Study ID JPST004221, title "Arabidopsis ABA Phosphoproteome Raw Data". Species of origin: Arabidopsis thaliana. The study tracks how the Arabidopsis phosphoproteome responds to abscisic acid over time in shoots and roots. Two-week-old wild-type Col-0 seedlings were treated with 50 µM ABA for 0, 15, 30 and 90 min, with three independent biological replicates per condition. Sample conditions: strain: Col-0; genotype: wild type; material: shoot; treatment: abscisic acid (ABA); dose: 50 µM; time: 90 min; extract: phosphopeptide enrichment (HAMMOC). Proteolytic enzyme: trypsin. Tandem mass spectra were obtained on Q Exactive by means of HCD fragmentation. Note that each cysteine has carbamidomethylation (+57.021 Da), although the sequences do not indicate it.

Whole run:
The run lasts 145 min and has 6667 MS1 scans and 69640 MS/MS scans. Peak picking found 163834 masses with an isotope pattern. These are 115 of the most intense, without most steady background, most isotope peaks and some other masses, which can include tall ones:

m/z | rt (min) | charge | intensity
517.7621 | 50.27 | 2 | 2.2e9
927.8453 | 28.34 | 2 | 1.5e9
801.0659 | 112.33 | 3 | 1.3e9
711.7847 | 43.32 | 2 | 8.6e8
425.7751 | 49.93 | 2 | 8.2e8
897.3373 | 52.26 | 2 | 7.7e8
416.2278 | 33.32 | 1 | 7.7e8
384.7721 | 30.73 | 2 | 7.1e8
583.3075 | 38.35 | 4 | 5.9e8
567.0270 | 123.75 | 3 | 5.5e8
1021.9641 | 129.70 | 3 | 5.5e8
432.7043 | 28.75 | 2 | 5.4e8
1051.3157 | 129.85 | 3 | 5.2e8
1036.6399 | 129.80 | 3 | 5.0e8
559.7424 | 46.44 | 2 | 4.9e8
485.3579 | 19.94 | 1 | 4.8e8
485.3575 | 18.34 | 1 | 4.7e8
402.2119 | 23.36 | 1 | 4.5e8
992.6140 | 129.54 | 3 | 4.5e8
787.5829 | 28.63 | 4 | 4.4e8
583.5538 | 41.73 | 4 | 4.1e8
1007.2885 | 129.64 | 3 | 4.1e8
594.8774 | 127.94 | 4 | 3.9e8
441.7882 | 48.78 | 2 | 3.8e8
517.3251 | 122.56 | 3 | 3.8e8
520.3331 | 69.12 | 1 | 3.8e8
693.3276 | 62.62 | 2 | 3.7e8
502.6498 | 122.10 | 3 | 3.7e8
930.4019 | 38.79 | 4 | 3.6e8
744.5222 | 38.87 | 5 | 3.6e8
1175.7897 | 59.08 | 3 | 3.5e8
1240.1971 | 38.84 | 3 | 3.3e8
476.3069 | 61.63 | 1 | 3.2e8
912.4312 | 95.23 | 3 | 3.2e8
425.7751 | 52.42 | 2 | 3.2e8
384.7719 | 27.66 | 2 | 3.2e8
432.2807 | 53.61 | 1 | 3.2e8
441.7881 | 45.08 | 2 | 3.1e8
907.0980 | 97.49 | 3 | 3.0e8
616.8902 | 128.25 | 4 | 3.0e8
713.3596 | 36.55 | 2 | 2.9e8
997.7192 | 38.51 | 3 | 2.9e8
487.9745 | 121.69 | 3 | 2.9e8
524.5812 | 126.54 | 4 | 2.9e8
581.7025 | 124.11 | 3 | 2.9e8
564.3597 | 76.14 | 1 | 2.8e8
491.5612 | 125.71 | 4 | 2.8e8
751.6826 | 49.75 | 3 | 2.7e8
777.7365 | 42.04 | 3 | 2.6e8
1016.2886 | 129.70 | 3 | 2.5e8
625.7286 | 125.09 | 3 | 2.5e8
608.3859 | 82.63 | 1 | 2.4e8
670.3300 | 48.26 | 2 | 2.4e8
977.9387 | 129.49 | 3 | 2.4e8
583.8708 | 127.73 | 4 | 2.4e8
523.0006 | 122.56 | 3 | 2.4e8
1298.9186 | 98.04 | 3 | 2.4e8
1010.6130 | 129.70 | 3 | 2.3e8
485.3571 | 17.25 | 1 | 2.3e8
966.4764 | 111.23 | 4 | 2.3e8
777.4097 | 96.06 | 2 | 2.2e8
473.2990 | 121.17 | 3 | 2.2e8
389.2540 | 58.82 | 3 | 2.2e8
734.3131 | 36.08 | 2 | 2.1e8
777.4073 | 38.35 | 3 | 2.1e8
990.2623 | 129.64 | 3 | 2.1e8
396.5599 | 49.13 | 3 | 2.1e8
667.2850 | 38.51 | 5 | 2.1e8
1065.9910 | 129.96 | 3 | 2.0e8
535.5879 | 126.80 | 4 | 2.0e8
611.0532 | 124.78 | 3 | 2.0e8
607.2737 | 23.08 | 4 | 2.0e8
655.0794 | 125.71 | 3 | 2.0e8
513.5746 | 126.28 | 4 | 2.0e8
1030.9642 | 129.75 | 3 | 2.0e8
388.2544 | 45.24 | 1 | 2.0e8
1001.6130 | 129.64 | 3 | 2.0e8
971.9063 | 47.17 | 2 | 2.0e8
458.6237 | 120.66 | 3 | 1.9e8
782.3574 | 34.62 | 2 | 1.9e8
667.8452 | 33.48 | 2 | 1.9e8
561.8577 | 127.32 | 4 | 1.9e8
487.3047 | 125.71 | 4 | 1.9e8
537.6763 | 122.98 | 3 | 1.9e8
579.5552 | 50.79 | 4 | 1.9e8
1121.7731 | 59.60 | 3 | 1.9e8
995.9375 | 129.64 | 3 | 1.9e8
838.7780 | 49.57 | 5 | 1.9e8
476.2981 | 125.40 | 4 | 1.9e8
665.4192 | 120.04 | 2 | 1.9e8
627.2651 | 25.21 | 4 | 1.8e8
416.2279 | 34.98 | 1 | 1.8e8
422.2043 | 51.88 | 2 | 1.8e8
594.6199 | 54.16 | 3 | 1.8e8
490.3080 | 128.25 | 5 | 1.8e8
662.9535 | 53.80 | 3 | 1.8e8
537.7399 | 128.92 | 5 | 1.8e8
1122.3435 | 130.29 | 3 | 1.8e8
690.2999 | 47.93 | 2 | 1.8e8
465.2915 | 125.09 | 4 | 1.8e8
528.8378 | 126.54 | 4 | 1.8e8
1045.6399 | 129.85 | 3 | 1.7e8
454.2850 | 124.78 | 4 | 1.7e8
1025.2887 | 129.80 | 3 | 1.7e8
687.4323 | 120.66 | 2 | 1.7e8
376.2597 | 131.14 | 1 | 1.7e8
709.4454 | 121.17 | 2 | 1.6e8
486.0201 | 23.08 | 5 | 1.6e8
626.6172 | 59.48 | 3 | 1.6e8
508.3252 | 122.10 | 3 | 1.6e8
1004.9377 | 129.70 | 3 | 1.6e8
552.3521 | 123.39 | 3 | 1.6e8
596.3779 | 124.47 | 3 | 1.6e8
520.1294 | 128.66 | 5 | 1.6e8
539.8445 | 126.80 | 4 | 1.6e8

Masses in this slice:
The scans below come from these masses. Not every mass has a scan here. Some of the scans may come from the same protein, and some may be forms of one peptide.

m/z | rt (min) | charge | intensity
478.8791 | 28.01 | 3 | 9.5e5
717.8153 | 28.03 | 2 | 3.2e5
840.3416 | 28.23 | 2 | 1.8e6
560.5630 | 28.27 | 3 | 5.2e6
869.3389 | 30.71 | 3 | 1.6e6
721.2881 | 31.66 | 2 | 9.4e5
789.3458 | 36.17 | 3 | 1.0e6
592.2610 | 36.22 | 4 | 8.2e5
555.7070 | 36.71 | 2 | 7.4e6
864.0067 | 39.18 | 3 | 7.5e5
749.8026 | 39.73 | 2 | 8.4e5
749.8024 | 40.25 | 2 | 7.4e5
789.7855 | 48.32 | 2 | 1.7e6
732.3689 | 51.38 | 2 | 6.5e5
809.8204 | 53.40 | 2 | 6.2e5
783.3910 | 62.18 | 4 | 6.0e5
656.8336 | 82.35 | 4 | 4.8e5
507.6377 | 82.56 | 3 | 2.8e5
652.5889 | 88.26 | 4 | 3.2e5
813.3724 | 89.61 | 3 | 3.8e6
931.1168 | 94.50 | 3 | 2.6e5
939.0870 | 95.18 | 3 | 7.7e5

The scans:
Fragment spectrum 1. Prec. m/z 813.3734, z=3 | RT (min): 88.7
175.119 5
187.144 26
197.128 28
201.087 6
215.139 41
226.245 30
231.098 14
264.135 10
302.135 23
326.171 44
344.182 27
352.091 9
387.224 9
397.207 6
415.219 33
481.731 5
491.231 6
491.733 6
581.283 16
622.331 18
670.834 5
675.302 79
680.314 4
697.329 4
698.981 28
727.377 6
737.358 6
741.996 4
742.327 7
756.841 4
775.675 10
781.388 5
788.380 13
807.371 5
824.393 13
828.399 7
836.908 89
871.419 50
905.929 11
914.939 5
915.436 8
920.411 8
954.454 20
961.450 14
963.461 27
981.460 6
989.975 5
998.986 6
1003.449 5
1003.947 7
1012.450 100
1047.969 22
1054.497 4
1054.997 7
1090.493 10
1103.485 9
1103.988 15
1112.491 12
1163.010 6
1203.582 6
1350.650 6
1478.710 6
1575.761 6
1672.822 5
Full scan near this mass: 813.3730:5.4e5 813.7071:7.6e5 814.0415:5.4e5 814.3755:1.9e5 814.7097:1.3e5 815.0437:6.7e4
Peptide: ITEAPSS(ph)PPQFLEHSDGLNYR
Certainty: very strong
Explained peaks:
y(17)(2+)	1012.45
y(14)(2+)	836.91
y(15)-H3PO4(2+)	871.42
b(3)-H2O	326.17
b(2)	215.14
b(4)	415.22
y(18)(3+)	698.98
b(2)-H2O	197.13
y(17)-H3PO4(2+)	963.46
b(3)	344.18
a(2)	187.14
internal-TEA	302.14
y(18)(2+)	1047.97
y(5)	622.33
y(19)-H2O(2+) 13C	1103.99
y(8)	961.45
internal-TE	231.10
y(13)(2+)	788.38
y(7)	824.39
y(19)(2+)	1112.49
y(9)	1090.49
y(20)(3+)	775.68
internal-PSS(ph)	352.09
a(4)	387.22
y(19)-H2O(2+)	1103.49
y(16)-H3PO4(2+) 13C	915.44
y(15)(2+)	920.41
y(19)(3+) 13C	742.33
y(17)-H2O(2+) 13C	1003.95
y(14)-NH3(2+)	828.40
y(18)-H3PO4(2+)	998.99
y(6)	737.36
internal-EA	201.09
y(13)	1575.76
y(20)(2+)	1163.01
b(4)-H2O	397.21
y(11)	1350.65
y(12)	1478.71
y(10)	1203.58
y(1)	175.12
precursor-H2O(3+)	807.37
y(16)-H3PO4(2+)	914.94
y(14)	1672.82
y(17)-H2O(2+)	1003.45
y(19)(3+)	742.00

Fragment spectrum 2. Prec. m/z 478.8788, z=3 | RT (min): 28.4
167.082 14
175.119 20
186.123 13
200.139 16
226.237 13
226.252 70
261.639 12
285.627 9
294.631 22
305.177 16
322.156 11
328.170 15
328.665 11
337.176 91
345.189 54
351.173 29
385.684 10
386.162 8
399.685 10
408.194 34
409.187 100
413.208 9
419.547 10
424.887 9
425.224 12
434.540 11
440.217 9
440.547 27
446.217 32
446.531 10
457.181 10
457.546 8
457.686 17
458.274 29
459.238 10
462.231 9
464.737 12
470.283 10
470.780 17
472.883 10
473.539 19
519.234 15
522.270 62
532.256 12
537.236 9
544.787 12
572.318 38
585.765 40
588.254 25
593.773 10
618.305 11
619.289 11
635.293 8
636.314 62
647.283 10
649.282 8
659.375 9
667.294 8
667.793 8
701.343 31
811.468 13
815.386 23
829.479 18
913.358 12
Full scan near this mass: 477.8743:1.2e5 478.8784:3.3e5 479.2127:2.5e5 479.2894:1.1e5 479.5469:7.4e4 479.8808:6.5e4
Peptide: TM(ox)RNS(ph)LNISM(ox)R
Certainty: very strong
Explained peaks:
y(3)	409.19
y(4)	522.27
y(5)	636.31
y(3)-CH4SO	345.19
y(5)-CH4SO	572.32
b(7)-H3PO4(2+)	408.19
precursor-H3PO4(3+)	446.22
b(6)-H3PO4	701.34
b(6)-H3PO4(2+)	351.17
y(4)-CH4SO	458.27
b(5)-H3PO4	588.25
b(7)-H3PO4	815.39
b(5)-H3PO4(2+)	294.63
y(1)	175.12
b(4)	519.23
b(7)	913.36
y(4)(2+)	261.64
y(9)-H3PO4(2+)	544.79
b(8)-H3PO4(2+)	464.74
y(5)-NH3	619.29
y(2)	322.16
y(5)-H2O	618.31
y(9)(2+)	593.77
b(7)(2+)	457.18
y(10)-CH4SO(2+)	635.29
y(10)(2+) 13C	667.79
precursor-CH4SO(3+)	457.55
y(10)(2+)	667.29

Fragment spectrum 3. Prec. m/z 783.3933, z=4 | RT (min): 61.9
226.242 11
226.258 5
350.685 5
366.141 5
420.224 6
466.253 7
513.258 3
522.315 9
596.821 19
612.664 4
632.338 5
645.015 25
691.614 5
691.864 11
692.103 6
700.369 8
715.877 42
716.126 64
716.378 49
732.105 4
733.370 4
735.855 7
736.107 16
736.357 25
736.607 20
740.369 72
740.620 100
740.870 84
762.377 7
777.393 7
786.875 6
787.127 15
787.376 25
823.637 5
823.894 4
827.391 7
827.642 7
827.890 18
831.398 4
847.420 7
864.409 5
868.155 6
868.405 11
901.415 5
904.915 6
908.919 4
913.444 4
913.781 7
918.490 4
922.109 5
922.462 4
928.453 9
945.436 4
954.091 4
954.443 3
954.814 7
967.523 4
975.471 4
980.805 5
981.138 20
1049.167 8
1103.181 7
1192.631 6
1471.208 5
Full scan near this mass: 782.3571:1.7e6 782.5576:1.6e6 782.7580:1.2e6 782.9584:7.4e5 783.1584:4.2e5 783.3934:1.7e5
Peptide: TAPPPQPSSAPS(ph)PPPQIHAPPGQLPHPHGR
Certainty: very weak
Not ruled out: TAPPPQPSS(ph)APSPPPQIHAPPGQLPHPHGR, very weak; TAPPPQPS(ph)SAPSPPPQIHAPPGQLPHPHGR, very weak
The site of the modification is ambiguous.
Explained peaks for the leading candidate:
y(28)(4+) 13C	740.62
y(28)(4+) 13C2	740.87
y(28)(4+)	740.37
y(18)(3+)	645.02
y(11)(2+)	596.82
y(6)	700.37
y(4)	466.25
y(11)	1192.63
y(12)(2+)	632.34
y(6)(2+)	350.69
y(28)-NH3(2+)	1471.21
y(17)(2+)	918.49
y(17)(3+)	612.66

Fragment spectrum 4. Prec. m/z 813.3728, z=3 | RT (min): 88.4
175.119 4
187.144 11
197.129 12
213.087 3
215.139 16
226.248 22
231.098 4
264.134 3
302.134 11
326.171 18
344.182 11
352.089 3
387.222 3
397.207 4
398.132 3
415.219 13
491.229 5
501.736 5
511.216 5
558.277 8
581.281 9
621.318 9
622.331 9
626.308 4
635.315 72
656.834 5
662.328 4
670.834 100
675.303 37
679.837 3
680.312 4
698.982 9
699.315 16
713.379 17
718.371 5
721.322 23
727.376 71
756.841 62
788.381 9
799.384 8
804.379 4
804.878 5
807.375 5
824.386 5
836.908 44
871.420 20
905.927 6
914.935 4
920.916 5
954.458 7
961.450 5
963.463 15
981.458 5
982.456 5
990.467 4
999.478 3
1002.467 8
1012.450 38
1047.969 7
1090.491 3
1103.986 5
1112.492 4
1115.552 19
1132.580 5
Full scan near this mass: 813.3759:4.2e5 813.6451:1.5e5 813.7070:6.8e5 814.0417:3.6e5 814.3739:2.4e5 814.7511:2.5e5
Same precursor as scan 1 and at about the same time. Shared peaks include scan 1's y(8), y(9), y(13)(2+), y(14)(2+), y(17)(2+), y(18)(2+), y(18)(3+) and y(19)(2+).
Peptide: ITEAPSS(ph)PPQFLEHSDGLNYR
Certainty: very strong
Explained peaks:
y(14)(2+)	836.91
y(17)(2+)	1012.45
y(15)-H3PO4(2+)	871.42
b(3)-H2O	326.17
y(18)(3+) 13C	699.32
b(2)	215.14
y(17)-H3PO4(2+)	963.46
b(4)	415.22
b(2)-H2O	197.13
b(3)	344.18
a(2)	187.14
internal-TEA	302.13
y(5)	622.33
y(18)(3+)	698.98
y(13)(2+)	788.38
y(18)(2+)	1047.97
y(7)	824.39
y(19)-NH3(2+)	1103.99
precursor-H2O(3+)	807.38
y(8)	961.45
b(4)-H2O	397.21
y(1)	175.12
y(19)(2+)	1112.49
y(16)-H3PO4(2+)	914.94
y(9)	1090.49
a(4)	387.22
internal-PSS(ph)	352.09

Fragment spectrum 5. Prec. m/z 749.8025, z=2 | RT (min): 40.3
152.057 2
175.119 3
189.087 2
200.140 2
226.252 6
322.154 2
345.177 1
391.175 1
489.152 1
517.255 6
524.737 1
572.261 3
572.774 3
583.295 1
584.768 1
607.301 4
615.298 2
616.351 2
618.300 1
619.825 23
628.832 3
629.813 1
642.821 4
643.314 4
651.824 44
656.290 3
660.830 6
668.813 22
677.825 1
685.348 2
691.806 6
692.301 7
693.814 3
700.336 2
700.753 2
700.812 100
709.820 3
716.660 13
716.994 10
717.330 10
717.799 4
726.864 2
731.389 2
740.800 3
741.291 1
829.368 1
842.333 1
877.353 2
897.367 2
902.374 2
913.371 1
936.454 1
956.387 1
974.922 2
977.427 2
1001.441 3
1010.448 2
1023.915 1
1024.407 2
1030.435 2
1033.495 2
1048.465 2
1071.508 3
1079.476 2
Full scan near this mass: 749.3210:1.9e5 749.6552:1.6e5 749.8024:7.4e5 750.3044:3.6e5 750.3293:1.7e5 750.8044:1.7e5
Peptide: T(ph)MRNSLNIS(ph)M(ox)R
Certainty: weak
Not ruled out: TMRNS(ph)LNIS(ph)M(ox)R, weak
The site of the modification is ambiguous.
Explained peaks for the leading candidate:
precursor-H3PO4(2+)	700.81
precursor-CH4SO(2+)	717.80
y(1)	175.12
b(5)-H3PO4	572.26
precursor-H2O(2+)	740.80
y(2)	322.15
b(9)-H3PO4	1079.48
y(8)	1030.44
b(6)-H3PO4	685.35
y(6)-H3PO4	731.39
b(7)	897.37
b(8)	1010.45
y(5)-H3PO4	618.30
precursor-NH3(2+)	741.29
y(9)-H2O(2+)	584.77
y(3)-H3PO4	391.18
y(6)	829.37
y(3)	489.15

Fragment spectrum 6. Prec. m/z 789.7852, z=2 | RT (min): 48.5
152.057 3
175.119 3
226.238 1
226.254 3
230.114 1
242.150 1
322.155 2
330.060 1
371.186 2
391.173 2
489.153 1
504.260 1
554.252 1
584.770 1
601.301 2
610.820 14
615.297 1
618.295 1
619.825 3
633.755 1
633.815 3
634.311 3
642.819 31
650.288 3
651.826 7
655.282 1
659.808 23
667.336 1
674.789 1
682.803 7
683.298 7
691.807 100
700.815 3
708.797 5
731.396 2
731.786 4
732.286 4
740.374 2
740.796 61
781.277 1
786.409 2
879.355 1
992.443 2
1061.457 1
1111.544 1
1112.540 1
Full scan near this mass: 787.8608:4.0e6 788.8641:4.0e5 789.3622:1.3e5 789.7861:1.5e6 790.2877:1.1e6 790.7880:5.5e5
Peptide: T(ph)MRNS(ph)LNIS(ph)M(ox)R
Certainty: very strong
Explained peaks:
precursor-H3PO4(2+)	740.80
y(10)-H3PO4(2+)	650.29
y(1)	175.12
y(2)	322.16
b(8)-H3PO4	992.44
b(3)-H3PO4	371.19
y(6)-H3PO4	731.40
y(3)-H3PO4	391.17
y(5)-H3PO4	618.30
precursor-NH3(2+)	781.28
y(9)-H3PO4(2+)	584.77
y(4)-H3PO4	504.26
y(3)	489.15
b(7)-H3PO4	879.36
y(9)(2+)	633.76

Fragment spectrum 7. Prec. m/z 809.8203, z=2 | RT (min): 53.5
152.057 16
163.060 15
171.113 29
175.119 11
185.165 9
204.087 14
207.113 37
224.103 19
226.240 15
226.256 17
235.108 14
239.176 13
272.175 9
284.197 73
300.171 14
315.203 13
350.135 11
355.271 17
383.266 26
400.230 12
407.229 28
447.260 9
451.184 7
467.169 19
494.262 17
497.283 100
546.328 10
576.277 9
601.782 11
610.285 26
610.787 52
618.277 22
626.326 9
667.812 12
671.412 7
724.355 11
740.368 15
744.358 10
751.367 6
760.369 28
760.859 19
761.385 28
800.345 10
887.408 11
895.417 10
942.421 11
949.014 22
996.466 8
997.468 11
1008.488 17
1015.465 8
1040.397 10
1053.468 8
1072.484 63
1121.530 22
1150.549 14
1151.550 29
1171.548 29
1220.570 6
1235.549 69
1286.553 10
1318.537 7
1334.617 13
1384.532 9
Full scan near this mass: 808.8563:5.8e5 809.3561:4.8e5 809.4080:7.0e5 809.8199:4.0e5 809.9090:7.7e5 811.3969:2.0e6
Peptide: SFDTQS(ph)ESYSPYK
Certainty: very strong
Explained peaks:
a(2)	207.11
y(3)	407.23
y(4)	494.26
b(2)	235.11
b(3)	350.14
y(8)-H3PO4	942.42
y(6)	744.36
y(8)	1040.40
y(11)-H3PO4	1286.55
y(11)	1384.53
b(4)	451.18
Looks chimeric with: VALVYGQM(ox)NEPPGAR/2 at m/z 809.41, with b(2) 171.11, y(1) 175.12, b(3) 284.20, b(4) 383.27, y(4) 400.23, y(5) 497.28, b(5) 546.33, y(6) 626.33, y(7) 740.37, y(8) 887.41, y(9) 1015.47, y(10) 1072.48, b(10) 1121.53, y(11) 1235.55, y(12) 1334.62

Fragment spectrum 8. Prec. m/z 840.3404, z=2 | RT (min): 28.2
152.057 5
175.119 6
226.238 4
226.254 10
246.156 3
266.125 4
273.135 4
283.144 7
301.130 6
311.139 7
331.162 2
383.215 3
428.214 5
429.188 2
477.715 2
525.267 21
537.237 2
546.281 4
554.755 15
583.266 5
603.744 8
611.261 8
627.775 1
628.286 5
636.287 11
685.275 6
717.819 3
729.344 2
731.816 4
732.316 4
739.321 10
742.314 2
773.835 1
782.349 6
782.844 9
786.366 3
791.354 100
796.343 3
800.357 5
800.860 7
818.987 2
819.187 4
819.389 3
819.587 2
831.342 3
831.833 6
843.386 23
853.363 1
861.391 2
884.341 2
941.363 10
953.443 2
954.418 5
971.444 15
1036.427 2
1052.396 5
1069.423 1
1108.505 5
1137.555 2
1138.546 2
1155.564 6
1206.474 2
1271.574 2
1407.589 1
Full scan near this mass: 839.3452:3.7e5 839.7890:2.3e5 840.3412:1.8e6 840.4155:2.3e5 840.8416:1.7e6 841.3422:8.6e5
Peptide: FYYHQGGGGS(ph)YHAR
Certainty: very strong
Explained peaks:
precursor-H3PO4(2+)	791.35
y(9)-H3PO4	843.39
y(11)-H3PO4(2+)	554.76
y(10)-H3PO4	971.44
y(12)-H3PO4(2+)	636.29
b(5)	739.32
y(9)	941.36
y(11)(2+)	603.74
b(4)	611.26
b(2)	311.14
a(2)	283.14
internal-YH	301.13
precursor-NH3(2+)	831.83
y(1)	175.12
y(12)(2+)	685.28
a(4)	583.27
y(11)-H3PO4	1108.51
y(10)-NH3	1052.40
y(4)	546.28
internal-HQ	266.13
internal-YH-CO	273.14
y(2)	246.16
y(8)-H3PO4	786.37
y(3)	383.22
precursor-H2O(2+)	831.34
b(6)	796.34
y(13)-H3PO4(2+)	717.82
internal-YHQ	429.19
y(12)-H3PO4	1271.57
b(10)-H3PO4	1036.43
y(7)-H3PO4	729.34
y(11)	1206.47
y(8)	884.34
y(10)	1069.42
b(7)	853.36
b(13)-H3PO4	1407.59

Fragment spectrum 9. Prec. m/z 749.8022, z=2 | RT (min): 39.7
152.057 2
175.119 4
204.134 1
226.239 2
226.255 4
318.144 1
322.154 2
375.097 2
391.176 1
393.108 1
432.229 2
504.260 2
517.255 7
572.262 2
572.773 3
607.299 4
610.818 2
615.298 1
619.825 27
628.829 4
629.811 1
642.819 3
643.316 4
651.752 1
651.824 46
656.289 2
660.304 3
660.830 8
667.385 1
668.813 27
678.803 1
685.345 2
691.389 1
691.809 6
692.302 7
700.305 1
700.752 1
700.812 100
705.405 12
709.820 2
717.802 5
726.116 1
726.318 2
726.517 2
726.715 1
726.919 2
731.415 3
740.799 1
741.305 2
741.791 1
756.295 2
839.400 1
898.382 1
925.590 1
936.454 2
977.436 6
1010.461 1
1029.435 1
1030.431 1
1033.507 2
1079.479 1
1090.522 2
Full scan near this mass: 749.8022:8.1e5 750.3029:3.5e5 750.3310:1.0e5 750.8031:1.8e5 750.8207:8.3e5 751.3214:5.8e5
Peptide: TMRNS(ph)LNIS(ph)M(ox)R
Certainty: weak
Not ruled out: T(ph)MRNSLNIS(ph)M(ox)R, weak
The site of the modification is ambiguous.
Explained peaks for the leading candidate:
precursor-H3PO4(2+)	700.81
precursor-CH4SO(2+)	717.80
y(1)	175.12
precursor-H2O(2+) 13C	741.31
b(6)-H3PO4	685.35
y(2)	322.15
b(5)-H3PO4	572.26
y(4)-H3PO4	504.26
precursor-H2O(2+)	740.80
b(9)-H3PO4	1079.48
y(3)-H3PO4	391.18
y(7)-H3PO4	898.38
b(8)	1010.46

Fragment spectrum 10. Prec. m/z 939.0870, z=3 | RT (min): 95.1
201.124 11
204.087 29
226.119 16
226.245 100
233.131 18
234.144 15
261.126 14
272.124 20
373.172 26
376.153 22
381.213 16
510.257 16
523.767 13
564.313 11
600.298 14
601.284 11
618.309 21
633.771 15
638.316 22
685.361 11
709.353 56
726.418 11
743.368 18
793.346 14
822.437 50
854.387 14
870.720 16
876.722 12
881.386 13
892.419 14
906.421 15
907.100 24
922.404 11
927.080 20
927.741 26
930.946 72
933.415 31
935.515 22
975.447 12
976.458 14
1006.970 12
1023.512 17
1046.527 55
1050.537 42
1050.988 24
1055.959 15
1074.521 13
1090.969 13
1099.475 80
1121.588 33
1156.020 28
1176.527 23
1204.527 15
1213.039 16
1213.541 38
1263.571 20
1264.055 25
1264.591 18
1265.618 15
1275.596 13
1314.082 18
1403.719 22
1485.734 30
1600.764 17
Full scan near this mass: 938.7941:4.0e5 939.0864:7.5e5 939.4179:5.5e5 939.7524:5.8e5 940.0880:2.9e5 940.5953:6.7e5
Peptide: TSTTNLSSNSDHS(ph)PNAADIIAQEFSK
Certainty: strong
Explained peaks:
y(20)(2+)	1099.48
y(6)	709.35
y(7)	822.44
y(9)	1050.54
y(22)(2+) 13C	1213.54
y(10)	1121.59
precursor-NH3(3+)	933.42
y(21)(2+)	1156.02
b(4)-H2O	373.17
y(8)	935.52
y(5)	638.32
y(13)	1403.72
b(6)	618.31
y(23)(2+)	1263.57
b(3)-H2O	272.12
y(24)(2+)	1314.08
y(22)(2+)	1213.04
y(3)	381.21
y(4)	510.26
y(19)(2+)	1055.96
y(2)	234.14
y(22)-NH3(2+)	1204.53
b(9)	906.42
y(15)(2+)	854.39
b(6)-H2O	600.30
b(10)-H2O 13C	976.46
y(20)-NH3(2+)	1090.97
y(19)-H3PO4(2+)	1006.97
b(10)-H2O	975.45
b(6)-NH3	601.28
internal-LS	201.12

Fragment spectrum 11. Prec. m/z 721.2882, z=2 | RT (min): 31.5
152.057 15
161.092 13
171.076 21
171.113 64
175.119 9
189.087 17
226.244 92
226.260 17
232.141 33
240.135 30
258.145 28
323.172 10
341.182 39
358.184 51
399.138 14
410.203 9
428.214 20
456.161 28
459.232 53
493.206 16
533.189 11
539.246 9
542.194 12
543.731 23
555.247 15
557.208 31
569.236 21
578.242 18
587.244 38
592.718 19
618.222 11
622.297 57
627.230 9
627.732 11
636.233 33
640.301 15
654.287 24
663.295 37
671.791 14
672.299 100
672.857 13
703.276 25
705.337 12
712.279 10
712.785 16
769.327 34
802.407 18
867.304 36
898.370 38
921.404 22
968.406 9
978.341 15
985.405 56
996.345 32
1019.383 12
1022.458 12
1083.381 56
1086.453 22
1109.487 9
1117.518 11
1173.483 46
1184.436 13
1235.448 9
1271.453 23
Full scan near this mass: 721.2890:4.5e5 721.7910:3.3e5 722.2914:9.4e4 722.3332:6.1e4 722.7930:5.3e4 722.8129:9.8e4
Peptide: GLSTSEM(ox)YTGS(ph)GR
Certainty: very strong
Explained peaks:
precursor-H3PO4(2+)	672.30
b(2)	171.11
y(6)-H3PO4	622.30
y(9)	1083.38
y(9)-H3PO4	985.41
y(5)-H3PO4	459.23
y(4)-H3PO4	358.18
y(11)-H3PO4	1173.48
b(4)-H2O	341.18
y(11)-H3PO4(2+)	587.24
y(8)-H3PO4	898.37
y(7)	867.30
y(7)-H3PO4	769.33
y(2)	232.14
y(11)(2+)	636.23
y(8)	996.35
y(5)	557.21
b(3)-H2O	240.14
y(4)	456.16
b(3)	258.15
y(11)	1271.45
y(10)-H3PO4(2+)	543.73
y(10)-H3PO4	1086.45
internal-ST-H2O	171.08
b(5)-H2O	428.21
y(10)(2+)	592.72
internal-ST	189.09
y(9)-H3PO4(2+)	493.21
precursor-H2O(2+) 13C	712.79
y(8)-H2O	978.34
y(3)	399.14
y(10)	1184.44
internal-ST-CO	161.09
y(9)(2+)	542.19
y(9)-CH4SO	1019.38
y(9)-H2O(2+)	533.19
y(11)-H2O(2+) 13C	627.73
precursor-H2O(2+)	712.28
b(9)-H2O	968.41
y(1)	175.12
y(11)-H2O(2+)	627.23

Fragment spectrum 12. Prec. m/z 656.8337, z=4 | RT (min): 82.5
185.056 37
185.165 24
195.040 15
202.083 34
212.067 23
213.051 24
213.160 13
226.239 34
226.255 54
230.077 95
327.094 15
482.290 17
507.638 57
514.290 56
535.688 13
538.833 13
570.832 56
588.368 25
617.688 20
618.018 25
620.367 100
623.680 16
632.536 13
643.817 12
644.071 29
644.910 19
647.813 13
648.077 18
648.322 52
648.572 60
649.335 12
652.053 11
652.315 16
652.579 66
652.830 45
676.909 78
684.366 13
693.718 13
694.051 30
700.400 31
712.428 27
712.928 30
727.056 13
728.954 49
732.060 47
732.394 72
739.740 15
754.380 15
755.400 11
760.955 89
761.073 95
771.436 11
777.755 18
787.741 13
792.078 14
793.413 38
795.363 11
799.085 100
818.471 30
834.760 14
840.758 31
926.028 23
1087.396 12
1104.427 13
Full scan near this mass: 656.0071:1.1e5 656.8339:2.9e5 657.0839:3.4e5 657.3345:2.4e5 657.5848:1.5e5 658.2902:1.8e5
Peptide: DNNSN(deam)NNSKDPALVIPLREPIM(ox)R
Certainty: very weak
Not ruled out: DNNSNNN(deam)SKDPALVIPLREPIM(ox)R, very weak; DNNSNN(deam)NSKDPALVIPLREPIM(ox)R, very weak; DNN(deam)SNNNSKDPALVIPLREPIM(ox)R, very weak
The site of the modification is ambiguous.
Explained peaks for the leading candidate:
y(21)(3+)	799.09
y(10)(2+)	620.37
b(2)	230.08
y(20)(3+)	761.07
y(13)(2+)	760.96
y(11)(2+)	676.91
y(19)(3+) 13C	732.39
precursor-NH3(4+)	652.58
y(13)(3+)	507.64
y(9)(2+)	570.83
y(8)(2+)	514.29
y(13)-CH4SO(2+)	728.95
y(19)(3+)	732.06
precursor-NH3(4+) 13C	652.83
a(2)	202.08
y(18)(3+) 13C	694.05
y(14)(2+)	818.47
y(12)(2+) 13C	712.93
y(12)(2+)	712.43
y(16)(3+) 13C	618.02
y(10)-CH4SO(2+)	588.37
b(2)-NH3	213.05
internal-LV-CO	185.17
b(2)-H2O	212.07
y(16)(2+)	926.03
y(16)(3+)	617.69
y(11)-CH4SO(2+)	644.91
y(8)-CH4SO(2+)	482.29
b(3)-NH3	327.09
internal-LV	213.16
y(18)(3+)	693.72
y(9)-CH4SO(2+)	538.83
b(10)	1104.43
b(10)-NH3	1087.40

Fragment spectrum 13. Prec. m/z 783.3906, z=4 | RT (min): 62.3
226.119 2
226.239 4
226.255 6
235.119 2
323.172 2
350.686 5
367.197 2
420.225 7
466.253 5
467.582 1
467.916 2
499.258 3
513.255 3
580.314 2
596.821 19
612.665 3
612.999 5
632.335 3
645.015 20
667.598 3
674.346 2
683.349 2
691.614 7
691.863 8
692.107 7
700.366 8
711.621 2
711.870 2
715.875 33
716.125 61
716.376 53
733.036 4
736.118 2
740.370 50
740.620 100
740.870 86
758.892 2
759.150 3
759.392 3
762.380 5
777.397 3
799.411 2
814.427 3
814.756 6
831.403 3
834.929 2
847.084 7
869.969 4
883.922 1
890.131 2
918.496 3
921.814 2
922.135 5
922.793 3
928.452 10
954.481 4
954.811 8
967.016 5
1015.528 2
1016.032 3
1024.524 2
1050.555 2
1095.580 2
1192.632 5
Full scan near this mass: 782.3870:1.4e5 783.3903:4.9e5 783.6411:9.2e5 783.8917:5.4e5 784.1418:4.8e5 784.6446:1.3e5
Peptide: TAPPPQPSSAPS(ph)PPPQIHAPPGQLPHPHGR
Certainty: weak
Not ruled out: TAPPPQPSS(ph)APSPPPQIHAPPGQLPHPHGR, very weak; TAPPPQPS(ph)SAPSPPPQIHAPPGQLPHPHGR, very weak
The site of the modification is ambiguous.
Explained peaks for the leading candidate:
y(28)(4+) 13C	740.62
y(28)(4+) 13C2	740.87
y(28)(4+)	740.37
y(18)(3+)	645.02
y(11)(2+)	596.82
y(6)	700.37
y(24)(3+)	847.08
y(18)(2+)	967.02
y(11)	1192.63
y(4)	466.25
y(6)(2+)	350.69
y(17)(3+) 13C	613.00
y(20)(3+)	733.04
y(16)(2+)	869.97
y(17)(3+)	612.67
y(17)(2+)	918.50
y(12)(2+)	632.34
y(13)(3+) 13C	467.92
y(16)(3+)	580.31
precursor-H3PO4(4+)	758.89
b(4)	367.20
y(10)	1095.58
y(13)(3+)	467.58

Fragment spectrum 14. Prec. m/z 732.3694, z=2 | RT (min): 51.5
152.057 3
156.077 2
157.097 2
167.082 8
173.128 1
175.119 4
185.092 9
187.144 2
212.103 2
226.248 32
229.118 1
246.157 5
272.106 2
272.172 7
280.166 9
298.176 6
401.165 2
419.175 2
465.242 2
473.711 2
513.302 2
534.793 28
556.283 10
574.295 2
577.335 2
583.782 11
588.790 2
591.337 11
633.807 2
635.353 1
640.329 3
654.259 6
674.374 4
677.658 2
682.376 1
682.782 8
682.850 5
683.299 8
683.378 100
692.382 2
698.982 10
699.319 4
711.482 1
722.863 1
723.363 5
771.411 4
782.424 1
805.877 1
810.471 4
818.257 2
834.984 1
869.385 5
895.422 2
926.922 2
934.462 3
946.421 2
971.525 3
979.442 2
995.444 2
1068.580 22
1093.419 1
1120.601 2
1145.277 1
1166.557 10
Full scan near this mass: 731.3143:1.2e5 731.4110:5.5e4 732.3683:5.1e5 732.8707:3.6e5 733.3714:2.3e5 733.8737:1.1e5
Peptide: PSLPSLSKPSGS(ph)AR
Certainty: weak
Not ruled out: PSLPSLSKPS(ph)GSAR, weak
The site of the modification is ambiguous.
Explained peaks for the leading candidate:
precursor-H3PO4(2+)	683.38
y(11)-H3PO4(2+)	534.79
y(11)-H3PO4	1068.58
y(11)(2+)	583.78
y(12)-H3PO4(2+)	591.34
y(11)	1166.56
y(6)-H3PO4	556.28
b(3)-H2O	280.17
b(2)	185.09
b(2)-H2O	167.08
b(3)	298.18
y(6)	654.26
precursor-H2O(2+)	723.36
y(2)	246.16
y(8)	869.39
y(8)-H3PO4	771.41
y(1)	175.12
b(8)	810.47
y(10)-H3PO4	971.53
y(12)(2+)	640.33
internal-PSLSK	513.30
a(2)	157.10
b(12)-H3PO4	1120.60
b(6)-H2O	577.34
b(7)	682.38

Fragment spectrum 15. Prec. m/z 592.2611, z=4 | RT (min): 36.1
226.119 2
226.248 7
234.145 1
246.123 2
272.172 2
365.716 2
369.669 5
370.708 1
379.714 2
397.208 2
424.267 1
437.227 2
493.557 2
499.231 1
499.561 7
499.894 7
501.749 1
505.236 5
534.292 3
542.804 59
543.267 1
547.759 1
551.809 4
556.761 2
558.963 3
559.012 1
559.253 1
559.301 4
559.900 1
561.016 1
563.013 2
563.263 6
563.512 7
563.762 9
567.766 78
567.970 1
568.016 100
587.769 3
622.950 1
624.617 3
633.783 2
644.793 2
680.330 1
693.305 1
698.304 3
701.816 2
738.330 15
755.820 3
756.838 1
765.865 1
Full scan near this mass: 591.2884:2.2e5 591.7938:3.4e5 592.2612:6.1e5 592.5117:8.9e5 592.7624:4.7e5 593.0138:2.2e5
Peptide: GS(ph)FKDKLDEGDNNKPEDYSK
Certainty: very strong
Explained peaks:
precursor-H3PO4(4+) 13C	568.02
precursor-H3PO4(4+)	567.77
y(6)	738.33
y(6)(2+)	369.67
y(13)(2+)	755.82
y(12)(2+)	698.30
y(11)(2+)	633.78
b(7)-H3PO4(2+)	379.71
y(3)	397.21
b(8)-H3PO4(2+)	437.23
b(13)-H3PO4(2+)	701.82
b(12)-H3PO4(2+)	644.79
y(2)	234.15
b(14)-H3PO4(2+)	765.87
y(16)(3+)	622.95
b(9)-H3PO4(2+)	501.75
y(9)(2+)	547.76

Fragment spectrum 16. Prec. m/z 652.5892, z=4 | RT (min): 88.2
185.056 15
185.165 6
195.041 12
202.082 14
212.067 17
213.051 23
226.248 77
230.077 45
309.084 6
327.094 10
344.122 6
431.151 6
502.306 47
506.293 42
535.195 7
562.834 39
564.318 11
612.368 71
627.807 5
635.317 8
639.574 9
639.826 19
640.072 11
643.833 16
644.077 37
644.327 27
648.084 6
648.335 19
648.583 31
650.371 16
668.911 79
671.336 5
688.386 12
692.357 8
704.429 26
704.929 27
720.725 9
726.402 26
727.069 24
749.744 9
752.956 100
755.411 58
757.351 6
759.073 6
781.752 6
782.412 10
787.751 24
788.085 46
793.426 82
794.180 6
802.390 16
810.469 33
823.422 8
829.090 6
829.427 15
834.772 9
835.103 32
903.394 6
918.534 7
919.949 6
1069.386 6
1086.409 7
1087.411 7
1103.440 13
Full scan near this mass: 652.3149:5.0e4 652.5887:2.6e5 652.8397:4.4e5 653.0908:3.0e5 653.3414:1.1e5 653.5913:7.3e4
Peptide: DNNSNNNSKDPALVIPLREPIMR
Certainty: very strong
Explained peaks:
y(13)(2+)	752.96
y(21)(3+)	793.43
y(11)(2+)	668.91
y(10)(2+)	612.37
y(20)(3+)	755.41
y(13)(3+)	502.31
b(2)	230.08
y(8)(2+)	506.29
y(9)(2+)	562.83
y(14)(2+)	810.47
precursor-NH3(4+) 13C	648.58
y(12)(2+) 13C	704.93
y(19)(3+)	726.40
y(12)(2+)	704.43
b(2)-NH3	213.05
precursor-NH3(4+)	648.34
b(2)-H2O	212.07
y(17)(3+)	650.37
a(2)	202.08
b(10)	1103.44
y(18)(3+)	688.39
b(3)-NH3	327.09
b(10)-NH3 13C	1087.41
b(10)-NH3	1086.41
precursor-H2O(4+)	648.08
b(4)	431.15
b(3)	344.12

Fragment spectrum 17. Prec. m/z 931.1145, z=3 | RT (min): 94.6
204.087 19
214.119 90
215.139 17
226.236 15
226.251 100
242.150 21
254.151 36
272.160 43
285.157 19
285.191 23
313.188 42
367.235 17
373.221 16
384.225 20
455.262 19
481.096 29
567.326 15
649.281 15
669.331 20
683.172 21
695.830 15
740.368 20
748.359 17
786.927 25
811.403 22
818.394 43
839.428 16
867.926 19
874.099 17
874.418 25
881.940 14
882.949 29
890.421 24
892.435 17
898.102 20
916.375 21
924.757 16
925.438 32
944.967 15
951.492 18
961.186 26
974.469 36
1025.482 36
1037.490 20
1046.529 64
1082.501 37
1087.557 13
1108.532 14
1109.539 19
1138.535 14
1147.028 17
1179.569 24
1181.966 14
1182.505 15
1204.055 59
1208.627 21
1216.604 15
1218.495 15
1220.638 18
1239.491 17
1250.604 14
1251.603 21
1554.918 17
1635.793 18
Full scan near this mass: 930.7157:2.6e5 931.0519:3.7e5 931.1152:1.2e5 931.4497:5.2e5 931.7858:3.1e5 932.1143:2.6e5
Peptide: GITINENGEEVGFNTEIYAAHEIDR
Certainty: very strong
Explained peaks:
y(21)(2+)	1204.06
b(3)	272.16
y(14)(2+)	818.39
y(19)(2+)	1082.50
y(8)	974.47
y(18)(2+)	1025.48
b(3)-H2O	254.15
precursor-NH3(3+)	925.44
y(7)	811.40
b(23)(2+)	1251.60
y(5)	669.33
y(6)	740.37
y(15)(2+)	867.93
y(14)	1635.79
y(20)(2+)	1147.03
b(4)-H2O	367.24
y(10)	1216.60
b(11)-H2O	1138.54
y(9)	1087.56

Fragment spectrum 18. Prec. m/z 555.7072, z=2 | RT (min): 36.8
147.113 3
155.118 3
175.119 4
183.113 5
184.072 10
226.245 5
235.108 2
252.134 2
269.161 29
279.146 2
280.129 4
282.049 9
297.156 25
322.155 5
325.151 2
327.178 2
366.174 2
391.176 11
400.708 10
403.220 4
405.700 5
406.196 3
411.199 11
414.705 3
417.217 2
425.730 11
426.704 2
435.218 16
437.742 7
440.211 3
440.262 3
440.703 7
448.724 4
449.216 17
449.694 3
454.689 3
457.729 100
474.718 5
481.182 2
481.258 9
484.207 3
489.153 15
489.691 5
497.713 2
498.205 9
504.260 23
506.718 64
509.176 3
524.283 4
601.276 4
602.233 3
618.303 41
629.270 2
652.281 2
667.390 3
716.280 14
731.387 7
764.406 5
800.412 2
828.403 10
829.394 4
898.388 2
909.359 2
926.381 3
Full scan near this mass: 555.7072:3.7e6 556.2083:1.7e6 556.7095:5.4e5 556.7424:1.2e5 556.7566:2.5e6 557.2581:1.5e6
Against scan 6, this peptide measures about 468.16 Da lighter. The peaks in common include scan 6's y(1), y(2) and y(3).
Peptide: NS(ph)LNIS(ph)M(ox)R
Certainty: very strong
Explained peaks:
precursor-H3PO4(2+)	506.72
y(5)-H3PO4	618.30
b(3)-H3PO4	297.16
y(4)-H3PO4	504.26
y(3)	489.15
y(5)	716.28
y(3)-H3PO4	391.18
b(4)-H3PO4	411.20
b(2)-H3PO4	184.07
b(2)	282.05
y(6)-H3PO4	731.39
y(2)	322.16
b(5)-H3PO4	524.28
y(1)	175.12
y(4)	602.23
y(7)-H3PO4(2+)	449.69
b(4)	509.18
y(5)-CH4SO	652.28
y(7)-H3PO4	898.39
a(4)	481.18

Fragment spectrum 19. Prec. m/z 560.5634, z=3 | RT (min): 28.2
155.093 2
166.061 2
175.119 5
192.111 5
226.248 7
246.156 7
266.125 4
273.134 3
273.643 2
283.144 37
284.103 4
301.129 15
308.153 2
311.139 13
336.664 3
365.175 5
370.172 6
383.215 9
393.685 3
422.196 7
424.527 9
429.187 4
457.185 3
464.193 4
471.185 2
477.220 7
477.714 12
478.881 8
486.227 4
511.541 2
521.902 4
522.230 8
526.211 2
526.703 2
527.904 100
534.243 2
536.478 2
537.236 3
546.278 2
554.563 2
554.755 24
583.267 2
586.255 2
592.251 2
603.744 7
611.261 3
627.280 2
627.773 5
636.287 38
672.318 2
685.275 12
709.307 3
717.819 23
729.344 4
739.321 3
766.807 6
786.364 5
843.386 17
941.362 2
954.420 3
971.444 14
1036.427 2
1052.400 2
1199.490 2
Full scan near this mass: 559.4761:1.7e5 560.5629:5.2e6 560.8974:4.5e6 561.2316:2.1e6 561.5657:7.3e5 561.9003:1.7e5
The same neutral mass as scan 8, in a different charge state and at about the same time. The peaks in common include scan 8's b(5), y(1), y(2), y(3), y(4), y(9), y(11)(2+) and y(12)(2+).
Peptide: FYYHQGGGGS(ph)YHAR
Certainty: very strong
Explained peaks:
precursor-H3PO4(3+)	527.90
y(12)-H3PO4(2+)	636.29
a(2)	283.14
y(11)-H3PO4(2+)	554.76
y(13)-H3PO4(2+)	717.82
y(9)-H3PO4	843.39
internal-YH	301.13
y(10)-H3PO4	971.44
b(2)	311.14
y(12)(2+)	685.28
y(3)	383.22
y(2)	246.16
y(11)(2+)	603.74
y(9)-H3PO4(2+)	422.20
y(13)(2+)	766.81
y(3)(2+)	192.11
y(7)-H3PO4(2+)	365.18
y(1)	175.12
y(8)-H3PO4	786.36
internal-HQ	266.13
internal-YHQ	429.19
internal-YYH	464.19
y(7)-H3PO4	729.34
y(10)-H3PO4(2+)	486.23
y(8)-H3PO4(2+)	393.69
b(4)	611.26
internal-YH-CO	273.13
y(6)-H3PO4(2+)	336.66
b(5)	739.32
y(12)(3+)	457.19
y(5)-H3PO4(2+)	308.15
y(6)-H3PO4	672.32
y(9)	941.36
y(9)(2+)	471.19
precursor-H2O(3+)	554.56
internal-YYHQ	592.25
a(4)	583.27
y(4)(2+)	273.64
y(10)-NH3	1052.40
y(13)(3+)	511.54
b(10)-H3PO4	1036.43
y(10)-NH3(2+)	526.70
y(4)	546.28
b(11)-H3PO4	1199.49
y(10)-H2O(2+)	526.21

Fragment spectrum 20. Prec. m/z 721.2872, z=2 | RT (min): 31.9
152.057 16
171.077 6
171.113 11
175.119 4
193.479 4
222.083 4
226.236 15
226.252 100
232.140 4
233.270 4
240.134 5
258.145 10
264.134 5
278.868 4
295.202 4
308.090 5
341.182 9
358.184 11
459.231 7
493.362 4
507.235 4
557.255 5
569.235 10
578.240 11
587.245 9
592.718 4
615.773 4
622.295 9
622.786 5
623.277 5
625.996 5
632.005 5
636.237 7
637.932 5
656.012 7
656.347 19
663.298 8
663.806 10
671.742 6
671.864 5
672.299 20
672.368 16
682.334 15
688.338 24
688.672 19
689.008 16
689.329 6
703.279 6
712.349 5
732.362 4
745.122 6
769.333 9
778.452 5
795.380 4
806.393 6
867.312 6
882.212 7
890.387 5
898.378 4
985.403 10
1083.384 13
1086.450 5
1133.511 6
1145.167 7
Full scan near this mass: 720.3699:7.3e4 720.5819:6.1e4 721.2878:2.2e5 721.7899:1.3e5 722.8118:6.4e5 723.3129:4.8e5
The same precursor as scan 11 and at about the same time. Shared peaks include scan 11's b(2), b(3), y(1), y(2), y(7), y(9), y(10)(2+) and y(11)(2+).
Peptide: GLSTSEM(ox)YTGS(ph)GR
Certainty: strong
Not ruled out: GLSTSEM(ox)YT(ph)GSGR, very weak
The site of the modification is ambiguous.
Explained peaks for the leading candidate:
precursor-H3PO4(2+)	672.30
y(9)	1083.38
y(4)-H3PO4	358.18
b(2)	171.11
b(3)	258.15
y(9)-H3PO4	985.40
y(11)-H3PO4(2+)	587.25
b(4)-H2O	341.18
y(7)-H3PO4	769.33
y(6)-H3PO4	622.30
y(11)(2+)	636.24
y(5)-H3PO4	459.23
y(7)	867.31
b(6)-H2O	557.26
y(10)-H3PO4	1086.45
b(3)-H2O	240.13
y(8)-H3PO4	898.38
y(1)	175.12
y(2)	232.14
y(10)(2+)	592.72

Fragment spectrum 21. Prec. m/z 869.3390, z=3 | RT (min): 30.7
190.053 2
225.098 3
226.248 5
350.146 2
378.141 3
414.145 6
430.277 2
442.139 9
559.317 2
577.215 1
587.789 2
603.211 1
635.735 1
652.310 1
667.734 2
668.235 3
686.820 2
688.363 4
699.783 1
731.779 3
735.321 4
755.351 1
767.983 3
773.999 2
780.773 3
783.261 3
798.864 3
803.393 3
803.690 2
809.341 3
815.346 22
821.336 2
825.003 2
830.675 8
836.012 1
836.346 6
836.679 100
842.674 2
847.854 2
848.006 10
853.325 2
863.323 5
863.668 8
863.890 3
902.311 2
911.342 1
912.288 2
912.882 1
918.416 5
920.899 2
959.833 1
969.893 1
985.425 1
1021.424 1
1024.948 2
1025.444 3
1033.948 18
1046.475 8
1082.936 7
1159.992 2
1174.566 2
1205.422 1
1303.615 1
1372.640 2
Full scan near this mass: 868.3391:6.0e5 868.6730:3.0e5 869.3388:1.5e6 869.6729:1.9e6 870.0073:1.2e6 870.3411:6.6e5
Peptide: (ac)-M(ox)DHPEDESHS(ph)EKQDDEEALAR
Certainty: very strong
Explained peaks:
precursor-H3PO4(3+)	836.68
y(18)-H3PO4(2+)	1033.95
precursor-CH4SO(3+)	848.01
b(3)	442.14
y(9)	1046.48
precursor-NH3(3+)	863.67
y(18)(2+)	1082.94
a(3)	414.15
y(8)	918.42
y(6)	688.36
y(7)	803.39
internal-SH	225.10
b(3)-CH4SO	378.14
y(19)(3+)	767.98
b(6)	783.26
b(12)(2+)	780.77
y(14)-H3PO4(2+)	798.86
b(5)	668.24
b(12)-H3PO4(2+)	731.78
y(10)(2+)	587.79
y(10)	1174.57
internal-DHP	350.15
b(11)-H3PO4(2+)	667.73
b(1)	190.05
y(4)	430.28
y(16)-H3PO4(2+)	920.90
y(12)-H3PO4(2+)	686.82
y(14)(2+)	847.85
y(12)-H3PO4	1372.64
b(14)(2+)	902.31
y(20)-H3PO4(2+)	1159.99
b(14)-H3PO4(2+)	853.33
y(5)	559.32
y(17)-H3PO4(2+)	985.43
y(13)-H3PO4(2+)	755.35
y(11)(2+)	652.31
b(10)-H3PO4	1205.42
b(15)(2+)	959.83
y(16)(2+)	969.89
y(11)	1303.62
b(10)-H3PO4(2+)	603.21

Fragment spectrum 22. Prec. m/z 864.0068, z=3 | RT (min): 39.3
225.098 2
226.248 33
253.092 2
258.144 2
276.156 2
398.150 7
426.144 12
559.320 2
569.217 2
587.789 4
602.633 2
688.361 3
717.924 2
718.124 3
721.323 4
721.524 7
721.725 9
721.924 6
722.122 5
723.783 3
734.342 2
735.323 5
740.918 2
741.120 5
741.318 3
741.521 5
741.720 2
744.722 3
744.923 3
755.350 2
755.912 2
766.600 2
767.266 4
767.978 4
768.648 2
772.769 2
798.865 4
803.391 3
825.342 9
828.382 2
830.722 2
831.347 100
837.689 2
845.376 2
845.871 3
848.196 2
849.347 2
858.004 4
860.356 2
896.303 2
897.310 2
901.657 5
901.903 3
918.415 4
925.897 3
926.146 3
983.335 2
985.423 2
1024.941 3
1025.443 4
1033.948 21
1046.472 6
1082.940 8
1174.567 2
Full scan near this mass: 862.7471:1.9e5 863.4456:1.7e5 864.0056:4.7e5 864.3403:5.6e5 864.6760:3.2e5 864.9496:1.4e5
Relative to scan 21, this peptide measures about 16.00 Da lighter. Shared peaks include that scan's y(6), y(7), y(8), y(9), y(10), y(10)(2+), y(18)(2+) and y(19)(3+). Shifted by that mass, divided by the ion's charge: scan 21's b(3) to 426.14, b(6) to 767.27, b(12)(2+) to 772.77.
Peptide: (ac)-MDHPEDESHS(ph)EKQDDEEALAR
Certainty: very strong
Explained peaks:
precursor-H3PO4(3+)	831.35
y(18)-H3PO4(2+)	1033.95
b(3)	426.14
y(18)(2+)	1082.94
a(3)	398.15
y(9)	1046.47
precursor-H2O(3+)	858.00
y(8)	918.42
y(19)(3+)	767.98
y(10)(2+)	587.79
y(14)-H3PO4(2+)	798.87
b(6)	767.27
y(6)	688.36
y(7)	803.39
b(12)-H3PO4(2+)	723.78
y(13)-H3PO4(2+)	755.35
internal-SH	225.10
b(4)-H2O(2+)	253.09
b(12)(2+)	772.77
y(5)	559.32
b(8)	983.34
b(7) 13C	897.31
internal-EK	258.14
b(7)	896.30
y(17)-H3PO4(2+)	985.42
y(10)	1174.57

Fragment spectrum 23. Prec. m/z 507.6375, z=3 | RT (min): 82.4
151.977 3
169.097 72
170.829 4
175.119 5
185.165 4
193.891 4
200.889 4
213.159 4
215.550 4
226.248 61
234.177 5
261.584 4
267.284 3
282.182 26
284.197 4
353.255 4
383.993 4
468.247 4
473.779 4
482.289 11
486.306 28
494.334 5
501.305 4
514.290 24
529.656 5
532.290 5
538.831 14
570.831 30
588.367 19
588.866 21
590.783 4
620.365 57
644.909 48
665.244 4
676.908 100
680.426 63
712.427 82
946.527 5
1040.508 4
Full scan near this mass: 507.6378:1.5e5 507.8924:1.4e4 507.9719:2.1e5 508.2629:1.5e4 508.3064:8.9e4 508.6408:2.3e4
Peptide: PALVIPLREPIM(ox)R
Certainty: very strong
Explained peaks:
y(11)(2+)	676.91
y(12)(2+)	712.43
b(2)	169.10
y(12)-CH4SO(2+)	680.43
y(10)(2+)	620.37
y(11)-CH4SO(2+)	644.91
y(9)(2+)	570.83
b(9)-H2O(2+)	486.31
b(3)	282.18
y(8)(2+)	514.29
y(10)-CH4SO(2+) 13C	588.87
y(10)-CH4SO(2+)	588.37
y(9)-CH4SO(2+)	538.83
y(8)-CH4SO(2+)	482.29
y(1)	175.12
b(5)	494.33
y(4)	532.29
internal-ALV	284.20
internal-LV	213.16
internal-LV-CO	185.17

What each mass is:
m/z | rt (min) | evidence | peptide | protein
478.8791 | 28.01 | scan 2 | TM(ox)RNS(ph)LNISM(ox)R | CPK5
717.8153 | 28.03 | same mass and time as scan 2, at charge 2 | TM(ox)RNS(ph)LNISM(ox)R | CPK5
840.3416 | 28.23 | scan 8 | FYYHQGGGGS(ph)YHAR | hypothetical protein (A0A7G2EIJ2)
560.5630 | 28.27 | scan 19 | FYYHQGGGGS(ph)YHAR | hypothetical protein (A0A7G2EIJ2)
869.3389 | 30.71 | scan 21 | (ac)-M(ox)DHPEDESHS(ph)EKQDDEEALAR | hypothetical protein (A0A7G2EIJ2)
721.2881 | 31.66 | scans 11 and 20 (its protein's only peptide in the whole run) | GLSTSEM(ox)YTGS(ph)GR | Protein kinase superfamily protein (F4K946) (rests on one peptide)
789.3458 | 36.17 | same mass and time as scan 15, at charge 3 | GS(ph)FKDKLDEGDNNKPEDYSK | CPK5
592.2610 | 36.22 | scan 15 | GS(ph)FKDKLDEGDNNKPEDYSK | CPK5
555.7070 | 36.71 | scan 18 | NS(ph)LNIS(ph)M(ox)R | CPK5 (or a close relative)
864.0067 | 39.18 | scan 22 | (ac)-MDHPEDESHS(ph)EKQDDEEALAR | hypothetical protein (A0A7G2EIJ2)
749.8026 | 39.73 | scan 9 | TMRNS(ph)LNIS(ph)M(ox)R (site uncertain) | CPK5
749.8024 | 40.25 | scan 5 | T(ph)MRNSLNIS(ph)M(ox)R (site uncertain) | CPK5
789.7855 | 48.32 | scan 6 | T(ph)MRNS(ph)LNIS(ph)M(ox)R | CPK5
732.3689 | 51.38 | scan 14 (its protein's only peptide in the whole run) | PSLPSLSKPSGS(ph)AR (site uncertain) | Protein kinase superfamily protein (F4K946) (rests on one peptide)
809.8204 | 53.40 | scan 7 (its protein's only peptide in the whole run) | SFDTQS(ph)ESYSPYK | IQD11 (rests on one peptide)
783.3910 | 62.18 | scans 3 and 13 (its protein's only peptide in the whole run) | TAPPPQPSSAPS(ph)PPPQIHAPPGQLPHPHGR (site uncertain) | AMC1 (rests on one peptide)
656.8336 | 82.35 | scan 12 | DNNSN(deam)NNSKDPALVIPLREPIM(ox)R (site uncertain) | CPK5
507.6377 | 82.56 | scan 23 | PALVIPLREPIM(ox)R | CPK5
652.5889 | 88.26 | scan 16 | DNNSNNNSKDPALVIPLREPIMR | CPK5
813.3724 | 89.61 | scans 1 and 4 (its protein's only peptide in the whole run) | ITEAPSS(ph)PPQFLEHSDGLNYR | ATHB-6 (rests on one peptide)
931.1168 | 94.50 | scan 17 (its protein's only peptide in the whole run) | GITINENGEEVGFNTEIYAAHEIDR | IMDH3 (rests on one peptide)
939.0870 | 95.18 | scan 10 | TSTTNLSSNSDHS(ph)PNAADIIAQEFSK | CPK5

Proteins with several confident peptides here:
- Scans 2, 5, 6, 9, 10, 12, 15, 16, 18 and 23: 6 peptides of Calcium-dependent protein kinase 5 (CPK5, Q38871). These scans cover residues 7-75 and 544-554 of its 556 residues. 1 of the peptides could also come from a close relative.
- Scans 8, 19, 21 and 22: 2 peptides of hypothetical protein (AT9943_LOCUS8925, A0A7G2EIJ2). These scans cover residues 1-21 and 1166-1179 of its 1181 residues.
- Scans 11, 14 and 20: 2 peptides of Protein kinase superfamily protein (At5g56890, F4K946). These scans cover residues 670-683 and 1056-1068 of its 1113 residues.